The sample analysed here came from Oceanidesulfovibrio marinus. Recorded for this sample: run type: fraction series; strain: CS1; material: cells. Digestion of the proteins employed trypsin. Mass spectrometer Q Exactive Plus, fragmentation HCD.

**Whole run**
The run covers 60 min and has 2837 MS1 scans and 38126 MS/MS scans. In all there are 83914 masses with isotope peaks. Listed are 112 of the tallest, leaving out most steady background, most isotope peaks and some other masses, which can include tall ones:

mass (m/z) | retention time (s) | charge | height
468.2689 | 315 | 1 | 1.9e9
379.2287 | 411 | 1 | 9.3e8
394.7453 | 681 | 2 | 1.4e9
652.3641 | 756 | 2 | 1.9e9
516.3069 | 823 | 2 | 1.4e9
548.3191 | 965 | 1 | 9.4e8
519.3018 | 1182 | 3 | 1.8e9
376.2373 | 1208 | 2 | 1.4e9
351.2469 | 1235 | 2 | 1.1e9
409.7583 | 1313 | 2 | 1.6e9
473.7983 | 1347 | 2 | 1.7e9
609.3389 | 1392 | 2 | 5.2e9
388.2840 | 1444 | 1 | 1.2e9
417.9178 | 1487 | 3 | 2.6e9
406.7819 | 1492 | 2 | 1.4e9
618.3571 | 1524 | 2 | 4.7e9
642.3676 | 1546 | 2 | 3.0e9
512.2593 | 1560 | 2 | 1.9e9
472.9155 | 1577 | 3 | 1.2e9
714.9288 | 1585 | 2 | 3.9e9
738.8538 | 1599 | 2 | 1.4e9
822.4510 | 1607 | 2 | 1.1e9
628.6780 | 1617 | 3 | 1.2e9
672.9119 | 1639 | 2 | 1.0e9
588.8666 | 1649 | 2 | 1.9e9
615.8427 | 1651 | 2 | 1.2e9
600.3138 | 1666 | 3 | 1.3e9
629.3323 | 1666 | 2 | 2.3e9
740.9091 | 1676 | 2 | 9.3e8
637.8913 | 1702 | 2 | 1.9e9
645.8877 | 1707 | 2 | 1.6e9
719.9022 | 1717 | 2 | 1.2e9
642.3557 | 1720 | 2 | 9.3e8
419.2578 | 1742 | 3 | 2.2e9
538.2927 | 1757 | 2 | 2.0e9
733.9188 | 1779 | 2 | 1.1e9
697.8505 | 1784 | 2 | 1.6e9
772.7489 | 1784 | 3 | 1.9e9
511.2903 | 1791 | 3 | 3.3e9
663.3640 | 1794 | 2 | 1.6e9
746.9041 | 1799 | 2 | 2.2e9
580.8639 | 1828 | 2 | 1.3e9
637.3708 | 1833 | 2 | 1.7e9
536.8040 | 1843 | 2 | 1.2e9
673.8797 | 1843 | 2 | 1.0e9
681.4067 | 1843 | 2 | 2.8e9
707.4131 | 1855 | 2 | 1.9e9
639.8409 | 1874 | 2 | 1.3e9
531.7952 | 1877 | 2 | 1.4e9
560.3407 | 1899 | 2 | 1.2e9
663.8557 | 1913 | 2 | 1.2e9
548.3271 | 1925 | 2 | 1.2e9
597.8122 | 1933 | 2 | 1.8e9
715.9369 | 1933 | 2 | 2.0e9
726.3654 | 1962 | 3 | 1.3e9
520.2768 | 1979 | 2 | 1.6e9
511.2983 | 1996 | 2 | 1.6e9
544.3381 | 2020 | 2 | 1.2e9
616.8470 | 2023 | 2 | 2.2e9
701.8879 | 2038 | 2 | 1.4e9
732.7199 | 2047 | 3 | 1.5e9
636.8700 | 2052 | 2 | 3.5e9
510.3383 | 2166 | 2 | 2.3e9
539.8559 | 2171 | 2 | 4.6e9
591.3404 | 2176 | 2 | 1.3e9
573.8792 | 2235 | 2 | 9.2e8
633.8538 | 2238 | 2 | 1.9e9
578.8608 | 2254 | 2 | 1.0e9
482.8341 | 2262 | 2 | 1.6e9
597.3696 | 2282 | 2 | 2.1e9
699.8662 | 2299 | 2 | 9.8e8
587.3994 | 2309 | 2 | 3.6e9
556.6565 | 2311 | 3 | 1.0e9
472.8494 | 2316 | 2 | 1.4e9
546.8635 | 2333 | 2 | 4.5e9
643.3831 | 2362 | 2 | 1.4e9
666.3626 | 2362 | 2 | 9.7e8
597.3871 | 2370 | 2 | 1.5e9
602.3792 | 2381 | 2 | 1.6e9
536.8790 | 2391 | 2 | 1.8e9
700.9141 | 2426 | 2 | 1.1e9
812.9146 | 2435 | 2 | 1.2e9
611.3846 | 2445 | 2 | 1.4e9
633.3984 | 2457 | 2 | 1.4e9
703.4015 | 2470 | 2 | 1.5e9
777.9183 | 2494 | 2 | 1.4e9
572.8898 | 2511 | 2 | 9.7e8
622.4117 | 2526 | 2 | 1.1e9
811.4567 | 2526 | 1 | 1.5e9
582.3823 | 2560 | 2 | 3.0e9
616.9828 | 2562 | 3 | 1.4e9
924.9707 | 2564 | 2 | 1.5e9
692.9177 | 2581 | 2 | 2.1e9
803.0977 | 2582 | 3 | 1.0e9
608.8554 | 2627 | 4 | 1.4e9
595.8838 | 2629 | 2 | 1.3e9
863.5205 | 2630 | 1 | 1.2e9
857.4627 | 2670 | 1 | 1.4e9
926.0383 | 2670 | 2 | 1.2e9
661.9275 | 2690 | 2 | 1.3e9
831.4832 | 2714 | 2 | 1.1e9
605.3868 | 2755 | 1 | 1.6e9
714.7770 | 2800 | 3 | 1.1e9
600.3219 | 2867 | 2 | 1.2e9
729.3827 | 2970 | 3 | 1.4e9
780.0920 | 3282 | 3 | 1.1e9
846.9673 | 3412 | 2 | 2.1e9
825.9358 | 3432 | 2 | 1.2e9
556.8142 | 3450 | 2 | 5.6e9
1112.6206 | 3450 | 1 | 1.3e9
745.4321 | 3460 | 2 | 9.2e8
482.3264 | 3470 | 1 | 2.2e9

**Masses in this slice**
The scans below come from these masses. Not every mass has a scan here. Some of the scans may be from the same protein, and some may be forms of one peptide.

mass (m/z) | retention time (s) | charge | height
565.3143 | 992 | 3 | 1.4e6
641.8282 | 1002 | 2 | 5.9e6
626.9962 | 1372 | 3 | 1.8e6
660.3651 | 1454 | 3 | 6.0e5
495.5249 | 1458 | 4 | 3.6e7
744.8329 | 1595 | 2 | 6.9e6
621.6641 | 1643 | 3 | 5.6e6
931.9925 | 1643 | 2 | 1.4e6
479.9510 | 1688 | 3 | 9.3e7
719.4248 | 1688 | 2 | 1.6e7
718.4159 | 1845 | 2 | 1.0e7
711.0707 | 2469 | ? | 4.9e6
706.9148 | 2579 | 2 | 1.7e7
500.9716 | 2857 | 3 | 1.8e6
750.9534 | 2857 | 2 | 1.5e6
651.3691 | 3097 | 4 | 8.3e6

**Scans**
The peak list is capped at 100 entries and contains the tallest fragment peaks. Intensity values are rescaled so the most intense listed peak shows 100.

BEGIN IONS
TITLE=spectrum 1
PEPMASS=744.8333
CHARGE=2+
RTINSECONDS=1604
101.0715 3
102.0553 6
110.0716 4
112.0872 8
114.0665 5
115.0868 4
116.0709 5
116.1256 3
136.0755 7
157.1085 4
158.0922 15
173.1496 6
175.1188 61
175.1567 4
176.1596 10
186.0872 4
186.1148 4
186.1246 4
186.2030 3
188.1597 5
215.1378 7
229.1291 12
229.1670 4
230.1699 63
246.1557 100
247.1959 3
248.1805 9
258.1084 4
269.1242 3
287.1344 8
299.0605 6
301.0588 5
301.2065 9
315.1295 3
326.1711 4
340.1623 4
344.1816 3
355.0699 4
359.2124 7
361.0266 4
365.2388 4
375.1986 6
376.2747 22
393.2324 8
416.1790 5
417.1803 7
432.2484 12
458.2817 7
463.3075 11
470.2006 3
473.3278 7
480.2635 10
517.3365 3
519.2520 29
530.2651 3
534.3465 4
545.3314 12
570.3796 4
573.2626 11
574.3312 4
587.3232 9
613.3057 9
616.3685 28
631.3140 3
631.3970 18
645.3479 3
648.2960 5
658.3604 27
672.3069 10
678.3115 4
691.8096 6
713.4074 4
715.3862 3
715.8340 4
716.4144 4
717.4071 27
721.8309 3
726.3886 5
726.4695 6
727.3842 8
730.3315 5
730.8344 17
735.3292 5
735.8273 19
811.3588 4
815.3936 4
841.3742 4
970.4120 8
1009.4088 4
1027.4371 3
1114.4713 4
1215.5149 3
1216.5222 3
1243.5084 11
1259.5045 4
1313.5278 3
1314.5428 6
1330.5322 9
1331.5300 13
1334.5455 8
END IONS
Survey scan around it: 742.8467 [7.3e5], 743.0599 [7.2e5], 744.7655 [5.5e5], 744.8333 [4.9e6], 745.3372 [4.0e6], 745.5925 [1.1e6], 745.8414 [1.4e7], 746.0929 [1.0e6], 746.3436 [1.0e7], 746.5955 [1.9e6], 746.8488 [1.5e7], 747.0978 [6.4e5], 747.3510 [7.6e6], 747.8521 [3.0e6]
First choice: unidentified

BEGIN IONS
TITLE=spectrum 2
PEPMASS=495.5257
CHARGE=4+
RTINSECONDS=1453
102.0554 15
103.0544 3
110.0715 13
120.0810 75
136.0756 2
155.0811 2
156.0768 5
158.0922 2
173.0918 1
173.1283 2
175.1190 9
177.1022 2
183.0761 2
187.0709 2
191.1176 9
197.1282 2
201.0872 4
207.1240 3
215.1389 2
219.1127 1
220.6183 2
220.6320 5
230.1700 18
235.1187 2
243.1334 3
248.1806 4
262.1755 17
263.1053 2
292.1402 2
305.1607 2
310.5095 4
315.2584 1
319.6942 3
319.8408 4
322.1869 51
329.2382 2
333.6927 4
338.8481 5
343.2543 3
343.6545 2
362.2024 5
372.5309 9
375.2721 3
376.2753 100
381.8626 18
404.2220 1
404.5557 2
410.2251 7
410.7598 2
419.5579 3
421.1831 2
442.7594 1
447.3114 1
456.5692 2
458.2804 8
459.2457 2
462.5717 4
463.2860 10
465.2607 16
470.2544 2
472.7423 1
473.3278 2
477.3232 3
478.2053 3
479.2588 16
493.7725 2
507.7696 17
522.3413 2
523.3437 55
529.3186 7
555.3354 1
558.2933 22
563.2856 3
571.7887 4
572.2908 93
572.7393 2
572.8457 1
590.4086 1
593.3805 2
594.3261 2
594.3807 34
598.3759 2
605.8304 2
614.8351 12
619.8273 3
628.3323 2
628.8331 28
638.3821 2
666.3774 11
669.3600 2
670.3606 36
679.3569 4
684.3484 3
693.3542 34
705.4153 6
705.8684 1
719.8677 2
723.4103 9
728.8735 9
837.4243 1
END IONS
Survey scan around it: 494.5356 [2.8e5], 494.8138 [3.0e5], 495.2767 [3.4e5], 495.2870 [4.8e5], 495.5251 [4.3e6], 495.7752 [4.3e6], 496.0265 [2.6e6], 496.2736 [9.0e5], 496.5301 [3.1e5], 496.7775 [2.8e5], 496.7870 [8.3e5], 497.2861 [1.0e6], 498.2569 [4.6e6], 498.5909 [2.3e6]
First choice: [TMT6plex]-VEAHGPHGEIEAFK[TMT6plex], confident, 99%
Peaks accounted for: {"y1": 376.2753, "y2": 523.3437, "y2(2+)": 262.1755, "y3": 594.3807, "b1": 329.2382, "b2": 458.2804, "b3": 529.3186, "b4": 666.3774, "b4(2+)": 333.6927, "b5(2+)": 362.2024, "b7(2+)": 479.2588, "b7(3+)": 319.8408, "b8(2+)": 507.7696, "b8(3+)": 338.8481, "b9(2+)": 572.2908, "b9(3+)": 381.8626, "b10(2+)": 628.8331, "b10(3+)": 419.5579, "b11(2+)": 693.3542, "b11(3+)": 462.5717, "b12(2+)": 728.8735, "y4-H2O": 705.4153, "b7-H2O(2+)": 470.2544, "b9-H2O(2+)": 563.2856, "b10-H2O(2+)": 619.8273, "b11-H2O(2+)": 684.3484, "b12-H2O(2+)": 719.8677, "a4": 638.3821, "internal-GP": 155.0811, "internal-EA-CO": 173.0918, "internal-EA-H2O": 183.0761, "internal-GE": 187.0709, "internal-AF-CO": 191.1176, "internal-EA": 201.0872, "internal-PH-CO": 207.1240, "internal-EI-CO": 215.1389, "internal-AF": 219.1127, "internal-PH": 235.1187, "internal-EI": 243.1334, "internal-HGP": 292.1402, "internal-PHGE": 421.1831, "E immonium": 102.0554, "H immonium": 110.0715, "F immonium": 120.0810, "whole tag": 230.1700}

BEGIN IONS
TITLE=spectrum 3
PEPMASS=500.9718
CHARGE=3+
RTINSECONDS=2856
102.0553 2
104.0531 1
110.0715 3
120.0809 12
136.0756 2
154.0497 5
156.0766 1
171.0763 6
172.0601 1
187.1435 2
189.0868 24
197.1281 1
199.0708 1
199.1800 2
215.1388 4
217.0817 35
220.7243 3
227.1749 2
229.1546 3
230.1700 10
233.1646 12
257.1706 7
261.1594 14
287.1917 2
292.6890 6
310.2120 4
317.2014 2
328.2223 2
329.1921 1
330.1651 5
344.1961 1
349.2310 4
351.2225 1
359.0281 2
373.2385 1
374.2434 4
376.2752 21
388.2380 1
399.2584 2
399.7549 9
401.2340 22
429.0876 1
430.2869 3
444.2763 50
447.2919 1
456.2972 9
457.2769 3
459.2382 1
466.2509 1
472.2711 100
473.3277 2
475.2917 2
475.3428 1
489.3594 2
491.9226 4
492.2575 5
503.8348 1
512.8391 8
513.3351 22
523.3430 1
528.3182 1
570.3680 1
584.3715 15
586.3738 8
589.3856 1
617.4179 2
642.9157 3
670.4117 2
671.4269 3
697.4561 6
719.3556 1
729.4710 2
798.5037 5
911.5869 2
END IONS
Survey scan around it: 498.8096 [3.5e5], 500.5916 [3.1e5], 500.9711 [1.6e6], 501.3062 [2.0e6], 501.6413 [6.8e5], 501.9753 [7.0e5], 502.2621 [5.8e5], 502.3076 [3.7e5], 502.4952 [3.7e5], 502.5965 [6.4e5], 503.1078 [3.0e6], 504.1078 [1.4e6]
First choice: SEIFLLTLAHK[TMT6plex], confident, 99%
Peaks accounted for: {"y1": 376.2752, "y2": 513.3351, "y2(2+)": 257.1706, "y3": 584.3715, "y3(2+)": 292.6890, "y4": 697.4561, "y4(2+)": 349.2310, "y5": 798.5037, "y5(2+)": 399.7549, "y6": 911.5869, "y6(2+)": 456.2972, "y7(2+)": 512.8391, "y8(2+)": 586.3738, "y9(2+)": 642.9157, "b2": 217.0817, "b3": 330.1651, "y6-H2O(2+)": 447.2919, "y7-H2O(2+)": 503.8348, "b2-H2O": 199.0708, "a2": 189.0868, "internal-LT-CO": 187.1435, "internal-LT-H2O": 197.1281, "internal-LL-CO": 199.1800, "internal-LT": 215.1388, "internal-LL": 227.1749, "internal-IF-CO": 233.1646, "internal-IF": 261.1594, "internal-LLT-H2O": 310.2120, "internal-LLT": 328.2223, "internal-IFL": 374.2434, "internal-LTLA": 399.2584, "internal-FLLT": 475.2917, "E immonium": 102.0553, "H immonium": 110.0715, "F immonium": 120.0809, "whole tag": 230.1700}

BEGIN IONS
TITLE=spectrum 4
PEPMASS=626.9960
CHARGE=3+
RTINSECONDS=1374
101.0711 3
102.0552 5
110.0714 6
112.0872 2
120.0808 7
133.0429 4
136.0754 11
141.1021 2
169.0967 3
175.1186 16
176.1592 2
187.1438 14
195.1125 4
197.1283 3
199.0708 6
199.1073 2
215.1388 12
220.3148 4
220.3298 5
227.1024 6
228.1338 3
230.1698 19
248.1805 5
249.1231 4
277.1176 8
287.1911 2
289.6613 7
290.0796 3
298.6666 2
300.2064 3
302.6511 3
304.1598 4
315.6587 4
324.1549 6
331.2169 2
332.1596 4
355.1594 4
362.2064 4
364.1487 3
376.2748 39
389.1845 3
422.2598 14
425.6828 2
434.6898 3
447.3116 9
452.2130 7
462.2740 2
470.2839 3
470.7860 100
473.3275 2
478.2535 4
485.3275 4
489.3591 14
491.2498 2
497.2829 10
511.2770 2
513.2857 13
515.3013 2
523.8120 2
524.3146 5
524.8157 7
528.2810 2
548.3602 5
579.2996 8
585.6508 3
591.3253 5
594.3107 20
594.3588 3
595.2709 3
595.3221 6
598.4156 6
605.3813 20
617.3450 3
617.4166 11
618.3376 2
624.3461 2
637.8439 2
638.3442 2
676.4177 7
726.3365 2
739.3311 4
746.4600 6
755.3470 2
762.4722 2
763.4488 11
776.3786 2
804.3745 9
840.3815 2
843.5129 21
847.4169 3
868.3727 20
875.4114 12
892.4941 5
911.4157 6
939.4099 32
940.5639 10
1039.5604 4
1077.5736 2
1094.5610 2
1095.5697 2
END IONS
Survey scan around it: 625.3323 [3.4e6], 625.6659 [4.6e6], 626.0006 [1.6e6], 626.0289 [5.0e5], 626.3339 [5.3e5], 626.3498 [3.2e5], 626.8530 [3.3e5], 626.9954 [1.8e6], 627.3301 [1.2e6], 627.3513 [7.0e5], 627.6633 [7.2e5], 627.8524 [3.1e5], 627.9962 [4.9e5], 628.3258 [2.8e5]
First choice: [TMT6plex]-TM[Oxidation]TC[Carbamidomethyl]EAPPEQIK[TMT6plex], confident, 99%
Peaks accounted for: {"y1": 376.2748, "y2": 489.3591, "y3": 617.4166, "y4": 746.4600, "y5": 843.5129, "y5(2+)": 422.2598, "y6": 940.5639, "y6(2+)": 470.7860, "b1": 331.2169, "b2": 478.2535, "b3": 579.2996, "b4": 739.3311, "b5": 868.3727, "b6": 939.4099, "y6-NH3(2+)": 462.2740, "b3-CH4SO": 515.3013, "b5-CH4SO": 804.3745, "b6-CH4SO": 875.4114, "a5": 840.3815, "a6": 911.4157, "internal-PPE": 324.1549, "internal-PEQ": 355.1594, "internal-PPEQ": 452.2130, "Q immonium": 101.0711, "E immonium": 102.0552, "C(cam) immonium": 133.0429, "whole tag": 230.1698}

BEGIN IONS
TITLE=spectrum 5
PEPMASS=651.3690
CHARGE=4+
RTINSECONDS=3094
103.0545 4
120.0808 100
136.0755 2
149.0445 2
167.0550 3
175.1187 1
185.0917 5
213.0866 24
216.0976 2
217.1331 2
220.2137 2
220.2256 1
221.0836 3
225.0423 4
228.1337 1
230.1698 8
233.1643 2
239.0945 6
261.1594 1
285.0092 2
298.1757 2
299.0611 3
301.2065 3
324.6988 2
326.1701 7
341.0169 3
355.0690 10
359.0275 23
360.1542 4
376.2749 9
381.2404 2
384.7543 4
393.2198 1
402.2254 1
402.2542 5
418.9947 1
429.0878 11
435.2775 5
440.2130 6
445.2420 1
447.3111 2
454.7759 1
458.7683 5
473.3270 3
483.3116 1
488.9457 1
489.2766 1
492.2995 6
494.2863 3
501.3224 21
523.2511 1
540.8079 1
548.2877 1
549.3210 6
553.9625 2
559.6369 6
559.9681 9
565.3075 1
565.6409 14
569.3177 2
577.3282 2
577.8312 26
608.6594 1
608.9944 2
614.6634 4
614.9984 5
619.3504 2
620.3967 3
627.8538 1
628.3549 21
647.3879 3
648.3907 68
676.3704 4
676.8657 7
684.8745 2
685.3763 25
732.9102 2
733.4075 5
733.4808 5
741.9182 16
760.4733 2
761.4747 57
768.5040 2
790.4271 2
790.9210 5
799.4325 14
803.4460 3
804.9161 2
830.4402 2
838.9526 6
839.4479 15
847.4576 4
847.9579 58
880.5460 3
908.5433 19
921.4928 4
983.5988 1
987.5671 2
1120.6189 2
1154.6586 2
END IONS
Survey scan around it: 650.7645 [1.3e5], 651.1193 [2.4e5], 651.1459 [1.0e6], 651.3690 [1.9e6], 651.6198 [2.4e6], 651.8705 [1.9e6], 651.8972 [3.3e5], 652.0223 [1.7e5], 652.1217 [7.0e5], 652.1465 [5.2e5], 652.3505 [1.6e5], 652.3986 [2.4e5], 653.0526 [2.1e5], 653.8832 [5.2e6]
First choice: no confident match

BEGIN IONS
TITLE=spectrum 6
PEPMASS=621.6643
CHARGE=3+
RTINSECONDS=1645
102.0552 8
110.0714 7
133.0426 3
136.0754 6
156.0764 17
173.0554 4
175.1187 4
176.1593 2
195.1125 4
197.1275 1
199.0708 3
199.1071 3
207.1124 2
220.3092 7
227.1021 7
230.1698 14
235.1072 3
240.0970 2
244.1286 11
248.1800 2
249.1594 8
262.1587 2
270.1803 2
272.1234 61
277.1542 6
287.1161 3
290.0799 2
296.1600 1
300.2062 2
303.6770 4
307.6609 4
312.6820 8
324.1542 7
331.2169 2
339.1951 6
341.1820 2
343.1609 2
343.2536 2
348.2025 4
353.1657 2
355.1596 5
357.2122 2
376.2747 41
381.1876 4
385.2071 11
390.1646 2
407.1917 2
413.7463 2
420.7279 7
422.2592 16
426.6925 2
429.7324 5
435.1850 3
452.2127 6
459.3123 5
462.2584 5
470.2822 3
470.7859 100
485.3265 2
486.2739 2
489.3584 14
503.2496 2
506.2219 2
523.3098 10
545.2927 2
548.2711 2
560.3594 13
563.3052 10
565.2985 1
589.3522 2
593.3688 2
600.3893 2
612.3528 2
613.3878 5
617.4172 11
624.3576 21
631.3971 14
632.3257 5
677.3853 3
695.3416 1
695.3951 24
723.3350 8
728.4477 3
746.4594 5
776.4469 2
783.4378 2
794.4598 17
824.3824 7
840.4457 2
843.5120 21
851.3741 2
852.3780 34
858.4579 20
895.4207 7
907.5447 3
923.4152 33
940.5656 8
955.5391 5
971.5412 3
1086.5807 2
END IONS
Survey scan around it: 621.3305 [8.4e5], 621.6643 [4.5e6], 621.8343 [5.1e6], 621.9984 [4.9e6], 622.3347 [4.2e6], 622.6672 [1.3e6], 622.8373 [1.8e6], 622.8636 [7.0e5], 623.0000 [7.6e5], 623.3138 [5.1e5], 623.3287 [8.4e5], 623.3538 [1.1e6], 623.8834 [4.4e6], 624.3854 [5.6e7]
Relative to scan 4, the neutral mass is about 16.00 Da lighter. Recurring here: scan 4's y1, y2, y3, y4, y5, y5(2+), y6 and y6(2+). Moved by the same mass: that scan's b2 to 462.2584, b3 to 563.3052, b4 to 723.3350, b5 to 852.3780, b6 to 923.4152.
First choice: [TMT6plex]-TMTC[Carbamidomethyl]EAPPEQIK[TMT6plex], confident, 99%
Peaks accounted for: {"y1": 376.2747, "y2": 489.3584, "y3": 617.4172, "y4": 746.4594, "y5": 843.5120, "y5(2+)": 422.2592, "y6": 940.5656, "y6(2+)": 470.7859, "b1": 331.2169, "b2": 462.2584, "b3": 563.3052, "b4": 723.3350, "b5": 852.3780, "b6": 923.4152, "y3-NH3": 600.3893, "y4-H2O": 728.4477, "y5-NH3(2+)": 413.7463, "b3-H2O": 545.2927, "a4": 695.3416, "a5": 824.3824, "a6": 895.4207, "internal-PPE": 324.1542, "internal-PEQ": 355.1596, "internal-PPEQ": 452.2127, "internal-PPEQI": 565.2985, "E immonium": 102.0552, "C(cam) immonium": 133.0426, "whole tag": 230.1698}

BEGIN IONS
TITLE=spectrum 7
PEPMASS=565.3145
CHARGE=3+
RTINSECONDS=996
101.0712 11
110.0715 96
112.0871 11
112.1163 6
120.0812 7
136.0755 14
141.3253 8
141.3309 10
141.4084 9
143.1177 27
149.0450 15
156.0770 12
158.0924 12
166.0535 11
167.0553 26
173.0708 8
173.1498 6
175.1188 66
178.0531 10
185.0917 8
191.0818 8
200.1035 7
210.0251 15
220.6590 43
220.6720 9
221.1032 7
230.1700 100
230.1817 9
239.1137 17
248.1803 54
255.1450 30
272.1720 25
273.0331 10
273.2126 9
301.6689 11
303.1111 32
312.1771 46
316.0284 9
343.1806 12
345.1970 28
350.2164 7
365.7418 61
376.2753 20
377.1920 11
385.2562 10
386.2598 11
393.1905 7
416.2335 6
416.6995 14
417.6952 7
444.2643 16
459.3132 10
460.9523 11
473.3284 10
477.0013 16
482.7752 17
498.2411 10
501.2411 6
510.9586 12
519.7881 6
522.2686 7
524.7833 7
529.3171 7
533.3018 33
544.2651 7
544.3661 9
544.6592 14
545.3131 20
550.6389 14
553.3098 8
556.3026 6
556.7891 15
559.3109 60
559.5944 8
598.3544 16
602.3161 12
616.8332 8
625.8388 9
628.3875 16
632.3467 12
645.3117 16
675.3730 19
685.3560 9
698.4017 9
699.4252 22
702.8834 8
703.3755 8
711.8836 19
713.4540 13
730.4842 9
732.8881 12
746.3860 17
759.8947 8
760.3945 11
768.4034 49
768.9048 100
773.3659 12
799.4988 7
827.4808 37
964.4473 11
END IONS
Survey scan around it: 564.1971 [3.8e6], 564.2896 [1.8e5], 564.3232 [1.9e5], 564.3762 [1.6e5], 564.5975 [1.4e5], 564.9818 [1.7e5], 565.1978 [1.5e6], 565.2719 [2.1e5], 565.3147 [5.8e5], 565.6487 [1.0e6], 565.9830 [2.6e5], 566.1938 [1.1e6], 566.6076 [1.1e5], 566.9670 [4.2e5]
First choice: [TMT6plex]-DVTSNW[Dioxidation]TK[TMT6plex]PR, probable, 90%
Peaks accounted for: {"y1": 175.1188, "y2": 272.1720, "y4": 730.4842, "y4(2+)": 365.7418, "y8(2+)": 625.8388, "y9(2+)": 675.3730, "b1": 345.1970, "b2": 444.2643, "b3": 545.3131, "b4": 632.3467, "b5": 746.3860, "b6": 964.4473, "b8(2+)": 711.8836, "y1-NH3": 158.0924, "y2-NH3": 255.1450, "y4-NH3": 713.4540, "y8-H2O(2+)": 616.8332, "b8-H2O(2+)": 702.8834, "b8-NH3(2+)": 703.3755, "precursor-H2O(3+)": 559.3109, "R-NH3 immonium": 112.0871, "whole tag": 230.1700}

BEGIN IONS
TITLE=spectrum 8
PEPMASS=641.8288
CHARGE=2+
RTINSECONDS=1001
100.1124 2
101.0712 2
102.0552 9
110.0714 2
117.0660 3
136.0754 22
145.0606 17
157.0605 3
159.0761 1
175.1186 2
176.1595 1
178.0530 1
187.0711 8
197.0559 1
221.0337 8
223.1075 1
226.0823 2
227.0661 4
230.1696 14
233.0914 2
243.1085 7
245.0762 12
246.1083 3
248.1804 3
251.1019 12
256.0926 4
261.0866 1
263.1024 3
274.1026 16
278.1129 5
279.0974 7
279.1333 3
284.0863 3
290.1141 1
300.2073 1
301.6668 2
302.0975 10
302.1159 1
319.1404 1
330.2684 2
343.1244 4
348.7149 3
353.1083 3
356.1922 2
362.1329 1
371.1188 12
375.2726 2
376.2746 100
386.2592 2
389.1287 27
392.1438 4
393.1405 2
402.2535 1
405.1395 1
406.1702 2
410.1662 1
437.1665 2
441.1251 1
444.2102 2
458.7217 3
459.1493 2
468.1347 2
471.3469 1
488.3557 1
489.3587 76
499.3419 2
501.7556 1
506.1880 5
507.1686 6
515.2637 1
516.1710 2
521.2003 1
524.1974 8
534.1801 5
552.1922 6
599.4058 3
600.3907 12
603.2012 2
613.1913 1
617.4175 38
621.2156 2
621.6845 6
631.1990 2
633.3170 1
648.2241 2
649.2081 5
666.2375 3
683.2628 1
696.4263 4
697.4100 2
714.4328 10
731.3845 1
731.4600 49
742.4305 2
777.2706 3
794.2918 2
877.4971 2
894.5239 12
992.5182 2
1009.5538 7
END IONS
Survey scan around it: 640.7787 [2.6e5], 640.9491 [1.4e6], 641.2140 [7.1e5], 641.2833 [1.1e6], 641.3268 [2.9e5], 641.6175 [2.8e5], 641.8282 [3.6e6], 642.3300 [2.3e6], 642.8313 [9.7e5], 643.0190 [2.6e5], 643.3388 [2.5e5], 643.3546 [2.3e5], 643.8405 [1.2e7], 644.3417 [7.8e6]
First choice: SGEDYNQLK[TMT6plex], confident, 99%
Peaks accounted for: {"y1": 376.2746, "y2": 489.3587, "y3": 617.4175, "y4": 731.4600, "y5": 894.5239, "y6": 1009.5538, "b2": 145.0606, "b3": 274.1026, "b4": 389.1287, "b5": 552.1922, "b6": 666.2375, "b7": 794.2918, "y2-H2O": 471.3469, "y3-H2O": 599.4058, "y3-NH3": 600.3907, "y4-NH3": 714.4328, "y5-NH3": 877.4971, "y6-NH3": 992.5182, "b3-H2O": 256.0926, "b4-H2O": 371.1188, "b5-H2O": 534.1801, "b6-H2O": 648.2241, "b6-NH3": 649.2081, "b7-NH3": 777.2706, "a2": 117.0660, "a3": 246.1083, "a5": 524.1974, "precursor-NH3(2+)": 633.3170, "internal-GE-CO": 159.0761, "internal-GE": 187.0711, "internal-ED-H2O": 227.0661, "internal-NQ": 243.1085, "internal-ED": 245.0762, "internal-DY-CO": 251.1019, "internal-YN": 278.1129, "internal-DY": 279.0974, "internal-GED-H2O": 284.0863, "internal-GED": 302.0975, "internal-NQL": 356.1922, "internal-DYN": 393.1405, "internal-YNQ": 406.1702, "internal-DYNQ": 521.2003, "Q immonium": 101.0712, "E immonium": 102.0552, "Y immonium": 136.0754, "whole tag": 230.1696}

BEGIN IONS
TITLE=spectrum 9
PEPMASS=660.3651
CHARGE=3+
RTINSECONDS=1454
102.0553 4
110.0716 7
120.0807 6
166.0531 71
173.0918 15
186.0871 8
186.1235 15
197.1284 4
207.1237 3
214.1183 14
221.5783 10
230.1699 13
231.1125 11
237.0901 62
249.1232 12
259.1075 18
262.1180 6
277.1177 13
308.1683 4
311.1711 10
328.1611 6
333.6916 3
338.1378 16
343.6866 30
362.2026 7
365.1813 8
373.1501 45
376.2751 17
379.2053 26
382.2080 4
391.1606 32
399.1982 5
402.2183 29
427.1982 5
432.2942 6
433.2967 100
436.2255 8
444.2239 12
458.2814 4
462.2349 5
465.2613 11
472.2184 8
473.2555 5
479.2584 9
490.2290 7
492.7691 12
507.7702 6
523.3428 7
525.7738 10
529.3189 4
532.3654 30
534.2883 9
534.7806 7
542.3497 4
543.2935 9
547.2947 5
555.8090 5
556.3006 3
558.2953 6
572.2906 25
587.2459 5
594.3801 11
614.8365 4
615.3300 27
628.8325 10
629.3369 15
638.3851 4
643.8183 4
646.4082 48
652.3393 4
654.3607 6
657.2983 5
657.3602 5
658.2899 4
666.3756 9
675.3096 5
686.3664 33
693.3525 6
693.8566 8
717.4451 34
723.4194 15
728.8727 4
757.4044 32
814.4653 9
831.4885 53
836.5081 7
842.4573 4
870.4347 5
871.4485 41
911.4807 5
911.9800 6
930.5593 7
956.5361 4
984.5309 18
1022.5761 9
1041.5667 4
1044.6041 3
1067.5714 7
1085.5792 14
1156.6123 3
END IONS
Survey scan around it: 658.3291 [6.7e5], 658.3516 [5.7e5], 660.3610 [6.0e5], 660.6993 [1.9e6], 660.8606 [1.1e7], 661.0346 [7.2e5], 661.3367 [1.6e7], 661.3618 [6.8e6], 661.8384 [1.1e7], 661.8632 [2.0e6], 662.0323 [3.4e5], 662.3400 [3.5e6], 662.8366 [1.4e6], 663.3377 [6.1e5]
Same neutral mass as scan 2, at another charge and at about the same time. Shared peaks include scan 2's b8(2+), b9(2+), b10(2+), b11(2+), b12(2+), y1, y2 and y3.
First choice: [TMT6plex]-VEAHGPHGEIEAFK[TMT6plex], probable, 90%
Peaks accounted for: {"y1": 376.2751, "y2": 523.3428, "y3": 594.3801, "y4": 723.4194, "y5": 836.5081, "y7": 1022.5761, "y10(2+)": 657.3602, "b2": 458.2814, "b3": 529.3189, "b4": 666.3756, "b4(2+)": 333.6916, "b5(2+)": 362.2026, "b7(2+)": 479.2584, "b8(2+)": 507.7702, "b9(2+)": 572.2906, "b10(2+)": 628.8325, "b11(2+)": 693.3525, "b12(2+)": 728.8727, "a4": 638.3851, "precursor-H2O(3+)": 654.3607, "E immonium": 102.0553, "H immonium": 110.0716, "F immonium": 120.0807, "whole tag": 230.1699, "b10(2+)+i": 629.3369, "b11(2+)+i": 693.8566}

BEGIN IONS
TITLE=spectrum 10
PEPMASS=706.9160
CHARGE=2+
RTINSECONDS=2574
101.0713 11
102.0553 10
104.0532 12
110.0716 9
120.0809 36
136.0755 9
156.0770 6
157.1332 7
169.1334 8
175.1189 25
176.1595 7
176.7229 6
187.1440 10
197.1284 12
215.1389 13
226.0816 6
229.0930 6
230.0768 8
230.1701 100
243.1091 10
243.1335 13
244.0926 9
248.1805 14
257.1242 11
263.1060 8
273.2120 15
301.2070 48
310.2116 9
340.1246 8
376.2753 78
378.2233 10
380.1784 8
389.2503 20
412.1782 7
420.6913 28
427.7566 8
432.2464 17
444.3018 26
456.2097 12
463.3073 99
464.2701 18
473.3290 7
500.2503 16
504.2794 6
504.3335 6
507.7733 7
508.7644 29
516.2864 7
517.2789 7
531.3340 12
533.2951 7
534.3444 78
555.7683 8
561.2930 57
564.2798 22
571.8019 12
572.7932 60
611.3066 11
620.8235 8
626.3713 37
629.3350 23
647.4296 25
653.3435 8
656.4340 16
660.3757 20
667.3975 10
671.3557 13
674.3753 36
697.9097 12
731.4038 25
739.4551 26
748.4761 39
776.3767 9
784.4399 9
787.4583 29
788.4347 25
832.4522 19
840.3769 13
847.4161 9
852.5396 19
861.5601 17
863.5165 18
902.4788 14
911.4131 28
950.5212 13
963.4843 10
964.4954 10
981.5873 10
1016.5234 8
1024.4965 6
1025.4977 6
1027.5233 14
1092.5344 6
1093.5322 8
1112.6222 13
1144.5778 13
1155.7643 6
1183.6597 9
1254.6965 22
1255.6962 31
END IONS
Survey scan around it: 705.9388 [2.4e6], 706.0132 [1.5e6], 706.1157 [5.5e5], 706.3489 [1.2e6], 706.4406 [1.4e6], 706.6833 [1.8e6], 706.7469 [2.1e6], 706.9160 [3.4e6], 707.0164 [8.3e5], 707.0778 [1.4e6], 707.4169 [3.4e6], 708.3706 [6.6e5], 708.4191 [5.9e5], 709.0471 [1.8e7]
First choice: [TMT6plex]-AMELLYSK[TMT6plex], confident, 99%
Peaks accounted for: {"y1": 376.2753, "y2": 463.3073, "y3": 626.3713, "y4": 739.4551, "y5": 852.5396, "y6": 981.5873, "y7": 1112.6222, "b1": 301.2070, "b2": 432.2464, "b3": 561.2930, "b4": 674.3753, "b5": 787.4583, "b6": 950.5212, "a1": 273.2120, "a3": 533.2951, "precursor-H2O(2+)": 697.9097, "E immonium": 102.0553, "M immonium": 104.0532, "Y immonium": 136.0755, "whole tag": 230.1701}
Probable second peptide in the scan: [TMT6plex]-AYM[Oxidation]NDALEMTGLGDTIR (3+, m/z 706.02): y1 175.1189, y3 389.2503, b2 464.2701, y4 504.2794, b3 611.3066, y7 731.4038, y8 832.4522, b5 840.3769, b6 911.4131, b7 1024.4965, y10 1092.5344

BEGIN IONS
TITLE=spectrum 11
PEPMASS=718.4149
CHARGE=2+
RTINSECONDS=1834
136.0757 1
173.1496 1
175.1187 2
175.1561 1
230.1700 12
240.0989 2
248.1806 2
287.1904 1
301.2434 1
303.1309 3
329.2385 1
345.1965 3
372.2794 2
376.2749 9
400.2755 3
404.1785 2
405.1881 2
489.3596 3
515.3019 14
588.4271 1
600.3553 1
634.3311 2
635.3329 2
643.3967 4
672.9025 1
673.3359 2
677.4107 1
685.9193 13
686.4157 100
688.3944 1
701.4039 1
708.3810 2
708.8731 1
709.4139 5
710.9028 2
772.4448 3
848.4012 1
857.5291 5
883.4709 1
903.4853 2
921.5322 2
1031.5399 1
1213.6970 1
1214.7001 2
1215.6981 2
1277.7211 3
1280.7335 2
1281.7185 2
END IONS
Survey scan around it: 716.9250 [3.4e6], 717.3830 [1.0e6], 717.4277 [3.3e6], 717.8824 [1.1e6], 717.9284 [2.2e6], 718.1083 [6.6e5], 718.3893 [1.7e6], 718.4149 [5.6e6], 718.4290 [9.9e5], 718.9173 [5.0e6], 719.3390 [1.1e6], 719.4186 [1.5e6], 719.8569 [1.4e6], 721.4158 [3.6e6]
First choice: [TMT6plex]-GIDGM[Oxidation]EVLK[TMT6plex], confident, 99%
Peaks accounted for: {"y1": 376.2749, "y2": 489.3596, "y3": 588.4271, "y6": 921.5322, "b1": 287.1904, "b2": 400.2755, "b3": 515.3019, "b6": 848.4012, "y6-CH4SO": 857.5291, "b7-CH4SO": 883.4709, "a2": 372.2794, "precursor-CH4SO(2+)": 686.4157, "precursor-H2O(2+)": 709.4139, "whole tag": 230.1700}

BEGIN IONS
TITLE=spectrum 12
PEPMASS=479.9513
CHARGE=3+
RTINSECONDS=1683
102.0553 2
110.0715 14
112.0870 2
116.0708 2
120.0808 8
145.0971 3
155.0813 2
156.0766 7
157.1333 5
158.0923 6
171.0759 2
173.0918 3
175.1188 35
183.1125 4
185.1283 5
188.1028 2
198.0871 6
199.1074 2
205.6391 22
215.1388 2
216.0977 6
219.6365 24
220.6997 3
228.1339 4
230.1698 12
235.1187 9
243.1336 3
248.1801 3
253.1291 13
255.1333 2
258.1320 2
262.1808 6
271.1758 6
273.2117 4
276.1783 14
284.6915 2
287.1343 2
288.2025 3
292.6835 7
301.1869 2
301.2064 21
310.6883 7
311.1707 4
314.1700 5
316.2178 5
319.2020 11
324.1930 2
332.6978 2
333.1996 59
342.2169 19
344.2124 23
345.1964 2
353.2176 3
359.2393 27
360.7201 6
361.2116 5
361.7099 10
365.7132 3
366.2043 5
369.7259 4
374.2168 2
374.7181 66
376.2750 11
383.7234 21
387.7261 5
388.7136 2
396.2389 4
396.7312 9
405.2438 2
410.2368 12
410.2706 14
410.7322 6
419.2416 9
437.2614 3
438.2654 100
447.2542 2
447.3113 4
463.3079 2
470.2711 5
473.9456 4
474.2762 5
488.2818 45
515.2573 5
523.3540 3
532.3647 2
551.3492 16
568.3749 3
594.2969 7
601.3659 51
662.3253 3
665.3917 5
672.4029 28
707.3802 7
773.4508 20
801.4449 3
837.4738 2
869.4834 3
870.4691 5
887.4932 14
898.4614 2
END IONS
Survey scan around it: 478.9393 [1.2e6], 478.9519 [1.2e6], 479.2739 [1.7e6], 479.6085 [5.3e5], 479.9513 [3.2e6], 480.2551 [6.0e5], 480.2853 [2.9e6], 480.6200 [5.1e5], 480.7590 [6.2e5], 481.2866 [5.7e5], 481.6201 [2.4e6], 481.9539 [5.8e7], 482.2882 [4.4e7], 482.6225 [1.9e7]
First choice: [TMT6plex]-AHLNTAIEALR, confident, 99%
Peaks accounted for: {"y1": 175.1188, "y2": 288.2025, "y3": 359.2393, "y4": 488.2818, "y5": 601.3659, "y5(2+)": 301.1869, "y6": 672.4029, "y7": 773.4508, "y8": 887.4932, "b1": 301.2064, "b2": 438.2654, "b2(2+)": 219.6365, "b3": 551.3492, "b3(2+)": 276.1783, "b4": 665.3917, "b4(2+)": 333.1996, "b5(2+)": 383.7234, "b6": 837.4738, "b6(2+)": 419.2416, "y1-NH3": 158.0923, "y2-NH3": 271.1758, "y3-NH3": 342.2169, "y4-H2O": 470.2711, "y8-H2O": 869.4834, "y8-NH3": 870.4691, "b4-H2O(2+)": 324.1930, "b5-H2O(2+)": 374.7181, "b6-H2O(2+)": 410.2368, "b6-NH3(2+)": 410.7322, "a1": 273.2117, "a2": 410.2706, "a3": 523.3540, "precursor-H2O(3+)": 473.9456, "precursor-NH3(3+)": 474.2762, "internal-TA-CO": 145.0971, "internal-TA-H2O": 155.0813, "internal-AI-CO": 157.1333, "internal-TA": 173.0918, "internal-AI": 185.1283, "internal-NT-CO": 188.1028, "internal-NT-H2O": 198.0871, "internal-IE-CO": 215.1388, "internal-NT": 216.0977, "internal-LN": 228.1339, "internal-IE": 243.1336, "internal-NTA": 287.1343, "internal-AIE": 314.1700, "E immonium": 102.0553, "H immonium": 110.0715, "R-NH3 immonium": 112.0870, "whole tag": 230.1698}

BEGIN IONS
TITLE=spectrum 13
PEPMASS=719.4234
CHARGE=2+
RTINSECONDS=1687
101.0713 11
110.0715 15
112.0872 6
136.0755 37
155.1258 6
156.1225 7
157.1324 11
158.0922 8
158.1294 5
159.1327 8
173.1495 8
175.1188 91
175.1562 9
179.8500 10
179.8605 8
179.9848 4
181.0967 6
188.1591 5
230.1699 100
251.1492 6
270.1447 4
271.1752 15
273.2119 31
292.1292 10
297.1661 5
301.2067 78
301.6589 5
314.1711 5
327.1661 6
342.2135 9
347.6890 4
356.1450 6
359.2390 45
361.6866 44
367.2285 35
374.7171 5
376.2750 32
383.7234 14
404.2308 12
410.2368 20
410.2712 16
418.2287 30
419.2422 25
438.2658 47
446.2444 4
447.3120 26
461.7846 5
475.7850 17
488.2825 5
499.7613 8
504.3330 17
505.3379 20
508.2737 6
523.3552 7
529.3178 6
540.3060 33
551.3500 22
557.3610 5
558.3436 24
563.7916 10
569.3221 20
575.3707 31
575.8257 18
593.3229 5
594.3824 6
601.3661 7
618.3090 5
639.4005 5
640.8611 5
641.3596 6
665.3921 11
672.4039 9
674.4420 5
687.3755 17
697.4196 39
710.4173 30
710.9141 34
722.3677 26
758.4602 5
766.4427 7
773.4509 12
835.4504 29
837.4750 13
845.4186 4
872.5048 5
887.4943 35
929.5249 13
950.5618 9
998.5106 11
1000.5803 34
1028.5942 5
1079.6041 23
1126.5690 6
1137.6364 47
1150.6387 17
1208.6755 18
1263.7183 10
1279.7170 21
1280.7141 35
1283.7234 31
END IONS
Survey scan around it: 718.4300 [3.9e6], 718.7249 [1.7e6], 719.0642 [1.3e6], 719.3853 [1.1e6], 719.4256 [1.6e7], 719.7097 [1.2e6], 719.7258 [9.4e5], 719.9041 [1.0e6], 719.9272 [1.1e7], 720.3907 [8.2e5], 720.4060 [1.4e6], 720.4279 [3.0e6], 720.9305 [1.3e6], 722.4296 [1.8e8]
Same neutral mass as scan 12, at another charge and at about the same time. Shared peaks include scan 12's b6(2+), y1, y3, y4, y5, y6, y7 and y8.
First choice: [TMT6plex]-AHLNTAIEALR, confident, 99%
Peaks accounted for: {"y1": 175.1188, "y3": 359.2390, "y4": 488.2825, "y5": 601.3661, "y6": 672.4039, "y7": 773.4509, "y8": 887.4943, "y9": 1000.5803, "y10": 1137.6364, "y10(2+)": 569.3221, "b1": 301.2067, "b2": 438.2658, "b3": 551.3500, "b4": 665.3921, "b5": 766.4427, "b5(2+)": 383.7234, "b6": 837.4750, "b6(2+)": 419.2422, "b7": 950.5618, "b7(2+)": 475.7850, "b8": 1079.6041, "b8(2+)": 540.3060, "b9": 1150.6387, "b9(2+)": 575.8257, "b10": 1263.7183, "y1-NH3": 158.0922, "y2-NH3": 271.1752, "y3-NH3": 342.2135, "b5-H2O(2+)": 374.7171, "b6-H2O(2+)": 410.2368, "a1": 273.2119, "a2": 410.2712, "a3": 523.3552, "precursor-H2O(2+)": 710.4173, "precursor-NH3(2+)": 710.9141, "internal-HL": 251.1492, "internal-AIE": 314.1711, "H immonium": 110.0715, "R-NH3 immonium": 112.0872, "whole tag": 230.1699}

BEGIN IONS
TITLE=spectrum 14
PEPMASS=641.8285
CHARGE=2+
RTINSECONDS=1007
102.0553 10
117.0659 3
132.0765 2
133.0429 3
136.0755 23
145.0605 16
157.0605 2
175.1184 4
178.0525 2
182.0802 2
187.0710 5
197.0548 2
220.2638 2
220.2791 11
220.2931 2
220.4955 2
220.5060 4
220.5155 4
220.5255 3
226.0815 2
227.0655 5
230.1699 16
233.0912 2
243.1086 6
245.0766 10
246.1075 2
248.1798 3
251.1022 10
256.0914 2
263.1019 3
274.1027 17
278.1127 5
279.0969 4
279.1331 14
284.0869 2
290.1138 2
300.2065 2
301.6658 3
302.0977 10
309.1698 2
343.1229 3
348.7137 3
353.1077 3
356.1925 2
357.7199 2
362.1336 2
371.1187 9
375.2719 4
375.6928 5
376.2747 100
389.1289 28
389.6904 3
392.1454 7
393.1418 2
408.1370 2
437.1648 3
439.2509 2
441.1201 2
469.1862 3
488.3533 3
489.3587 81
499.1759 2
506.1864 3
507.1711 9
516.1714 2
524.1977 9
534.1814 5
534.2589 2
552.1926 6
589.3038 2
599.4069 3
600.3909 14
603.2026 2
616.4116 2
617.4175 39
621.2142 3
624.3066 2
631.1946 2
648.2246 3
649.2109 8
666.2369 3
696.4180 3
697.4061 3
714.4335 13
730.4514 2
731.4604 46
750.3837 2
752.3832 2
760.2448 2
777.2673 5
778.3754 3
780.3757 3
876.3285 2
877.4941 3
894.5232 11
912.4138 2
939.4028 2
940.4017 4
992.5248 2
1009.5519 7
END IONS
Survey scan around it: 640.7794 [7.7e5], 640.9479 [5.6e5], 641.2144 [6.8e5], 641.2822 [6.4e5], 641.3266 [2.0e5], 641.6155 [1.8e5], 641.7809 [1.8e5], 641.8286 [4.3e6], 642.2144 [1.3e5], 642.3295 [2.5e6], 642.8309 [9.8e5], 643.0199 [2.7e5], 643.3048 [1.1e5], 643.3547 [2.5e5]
Same precursor as scan 8 and at about the same time. The peaks in common include scan 8's b5, b6, y1, y2, y3, y4, y5 and y6.
First choice: SGEDYNQLK[TMT6plex], confident, 99%
Peaks accounted for: {"y1": 376.2747, "y2": 489.3587, "y3": 617.4175, "y4": 731.4604, "y5": 894.5232, "y6": 1009.5519, "b2": 145.0605, "b3": 274.1027, "b4": 389.1289, "b5": 552.1926, "b6": 666.2369, "y3-H2O": 599.4069, "y3-NH3": 600.3909, "y4-NH3": 714.4335, "y4-NH3(2+)": 357.7199, "y5-NH3": 877.4941, "y5-NH3(2+)": 439.2509, "y6-NH3": 992.5248, "y8-H2O(2+)": 589.3038, "b3-H2O": 256.0914, "b4-H2O": 371.1187, "b5-H2O": 534.1814, "b6-H2O": 648.2246, "b6-NH3": 649.2109, "b7-NH3": 777.2673, "a2": 117.0659, "a3": 246.1075, "a5": 524.1977, "internal-GE": 187.0710, "internal-ED-H2O": 227.0655, "internal-NQ": 243.1086, "internal-ED": 245.0766, "internal-DY-CO": 251.1022, "internal-YN": 278.1127, "internal-DY": 279.0969, "internal-GED-H2O": 284.0869, "internal-GED": 302.0977, "internal-NQL": 356.1925, "internal-DYN": 393.1418, "internal-EDY": 408.1370, "E immonium": 102.0553, "Y immonium": 136.0755, "whole tag": 230.1699}

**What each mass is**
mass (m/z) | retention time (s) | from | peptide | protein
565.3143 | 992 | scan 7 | [TMT6plex]-DVTSNW[Dioxidation]TK[TMT6plex]PR | DUF1634 domain-containing protein (A0ABX6NK10)
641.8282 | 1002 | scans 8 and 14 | SGEDYNQLK[TMT6plex] | tig
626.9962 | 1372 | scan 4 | [TMT6plex]-TM[Oxidation]TC[Carbamidomethyl]EAPPEQIK[TMT6plex] | DUF1634 domain-containing protein (A0ABX6NK10)
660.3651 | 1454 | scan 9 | [TMT6plex]-VEAHGPHGEIEAFK[TMT6plex] | DUF1634 domain-containing protein (A0ABX6NK10)
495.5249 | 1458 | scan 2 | [TMT6plex]-VEAHGPHGEIEAFK[TMT6plex] | DUF1634 domain-containing protein (A0ABX6NK10)
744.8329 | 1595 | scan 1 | not assigned | -
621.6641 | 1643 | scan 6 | [TMT6plex]-TMTC[Carbamidomethyl]EAPPEQIK[TMT6plex] | DUF1634 domain-containing protein (A0ABX6NK10)
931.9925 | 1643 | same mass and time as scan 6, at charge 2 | [TMT6plex]-TMTC[Carbamidomethyl]EAPPEQIK[TMT6plex] | DUF1634 domain-containing protein (A0ABX6NK10)
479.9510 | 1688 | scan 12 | [TMT6plex]-AHLNTAIEALR | Response regulator (A0ABX6NDJ0)
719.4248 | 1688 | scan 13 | [TMT6plex]-AHLNTAIEALR | Response regulator (A0ABX6NDJ0)
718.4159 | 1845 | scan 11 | [TMT6plex]-GIDGM[Oxidation]EVLK[TMT6plex] | Response regulator (A0ABX6NDJ0)
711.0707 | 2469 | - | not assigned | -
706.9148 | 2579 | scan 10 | [TMT6plex]-AMELLYSK[TMT6plex] | tig
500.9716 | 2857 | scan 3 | SEIFLLTLAHK[TMT6plex] | tig
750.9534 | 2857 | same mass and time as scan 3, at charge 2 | SEIFLLTLAHK[TMT6plex] | tig
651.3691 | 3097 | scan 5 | not assigned | -

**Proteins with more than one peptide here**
- Scans 2, 4, 6, 7 and 9: 3 peptides of DUF1634 domain-containing protein (E8L03_19750, A0ABX6NK10). These scans cover residues 7-18, 54-63 and 66-79 of its 178 residues.
- Scans 3, 8, 10 and 14: 3 peptides of Trigger factor (tig, A0A6P1ZGE1). These scans cover residues 355-365, 386-394 and 415-422 of its 451 residues.
- Scans 11, 12 and 13: 2 peptides of Response regulator (E8L03_06705, A0ABX6NDJ0). These scans cover residues 59-67 and 85-95 of its 124 residues.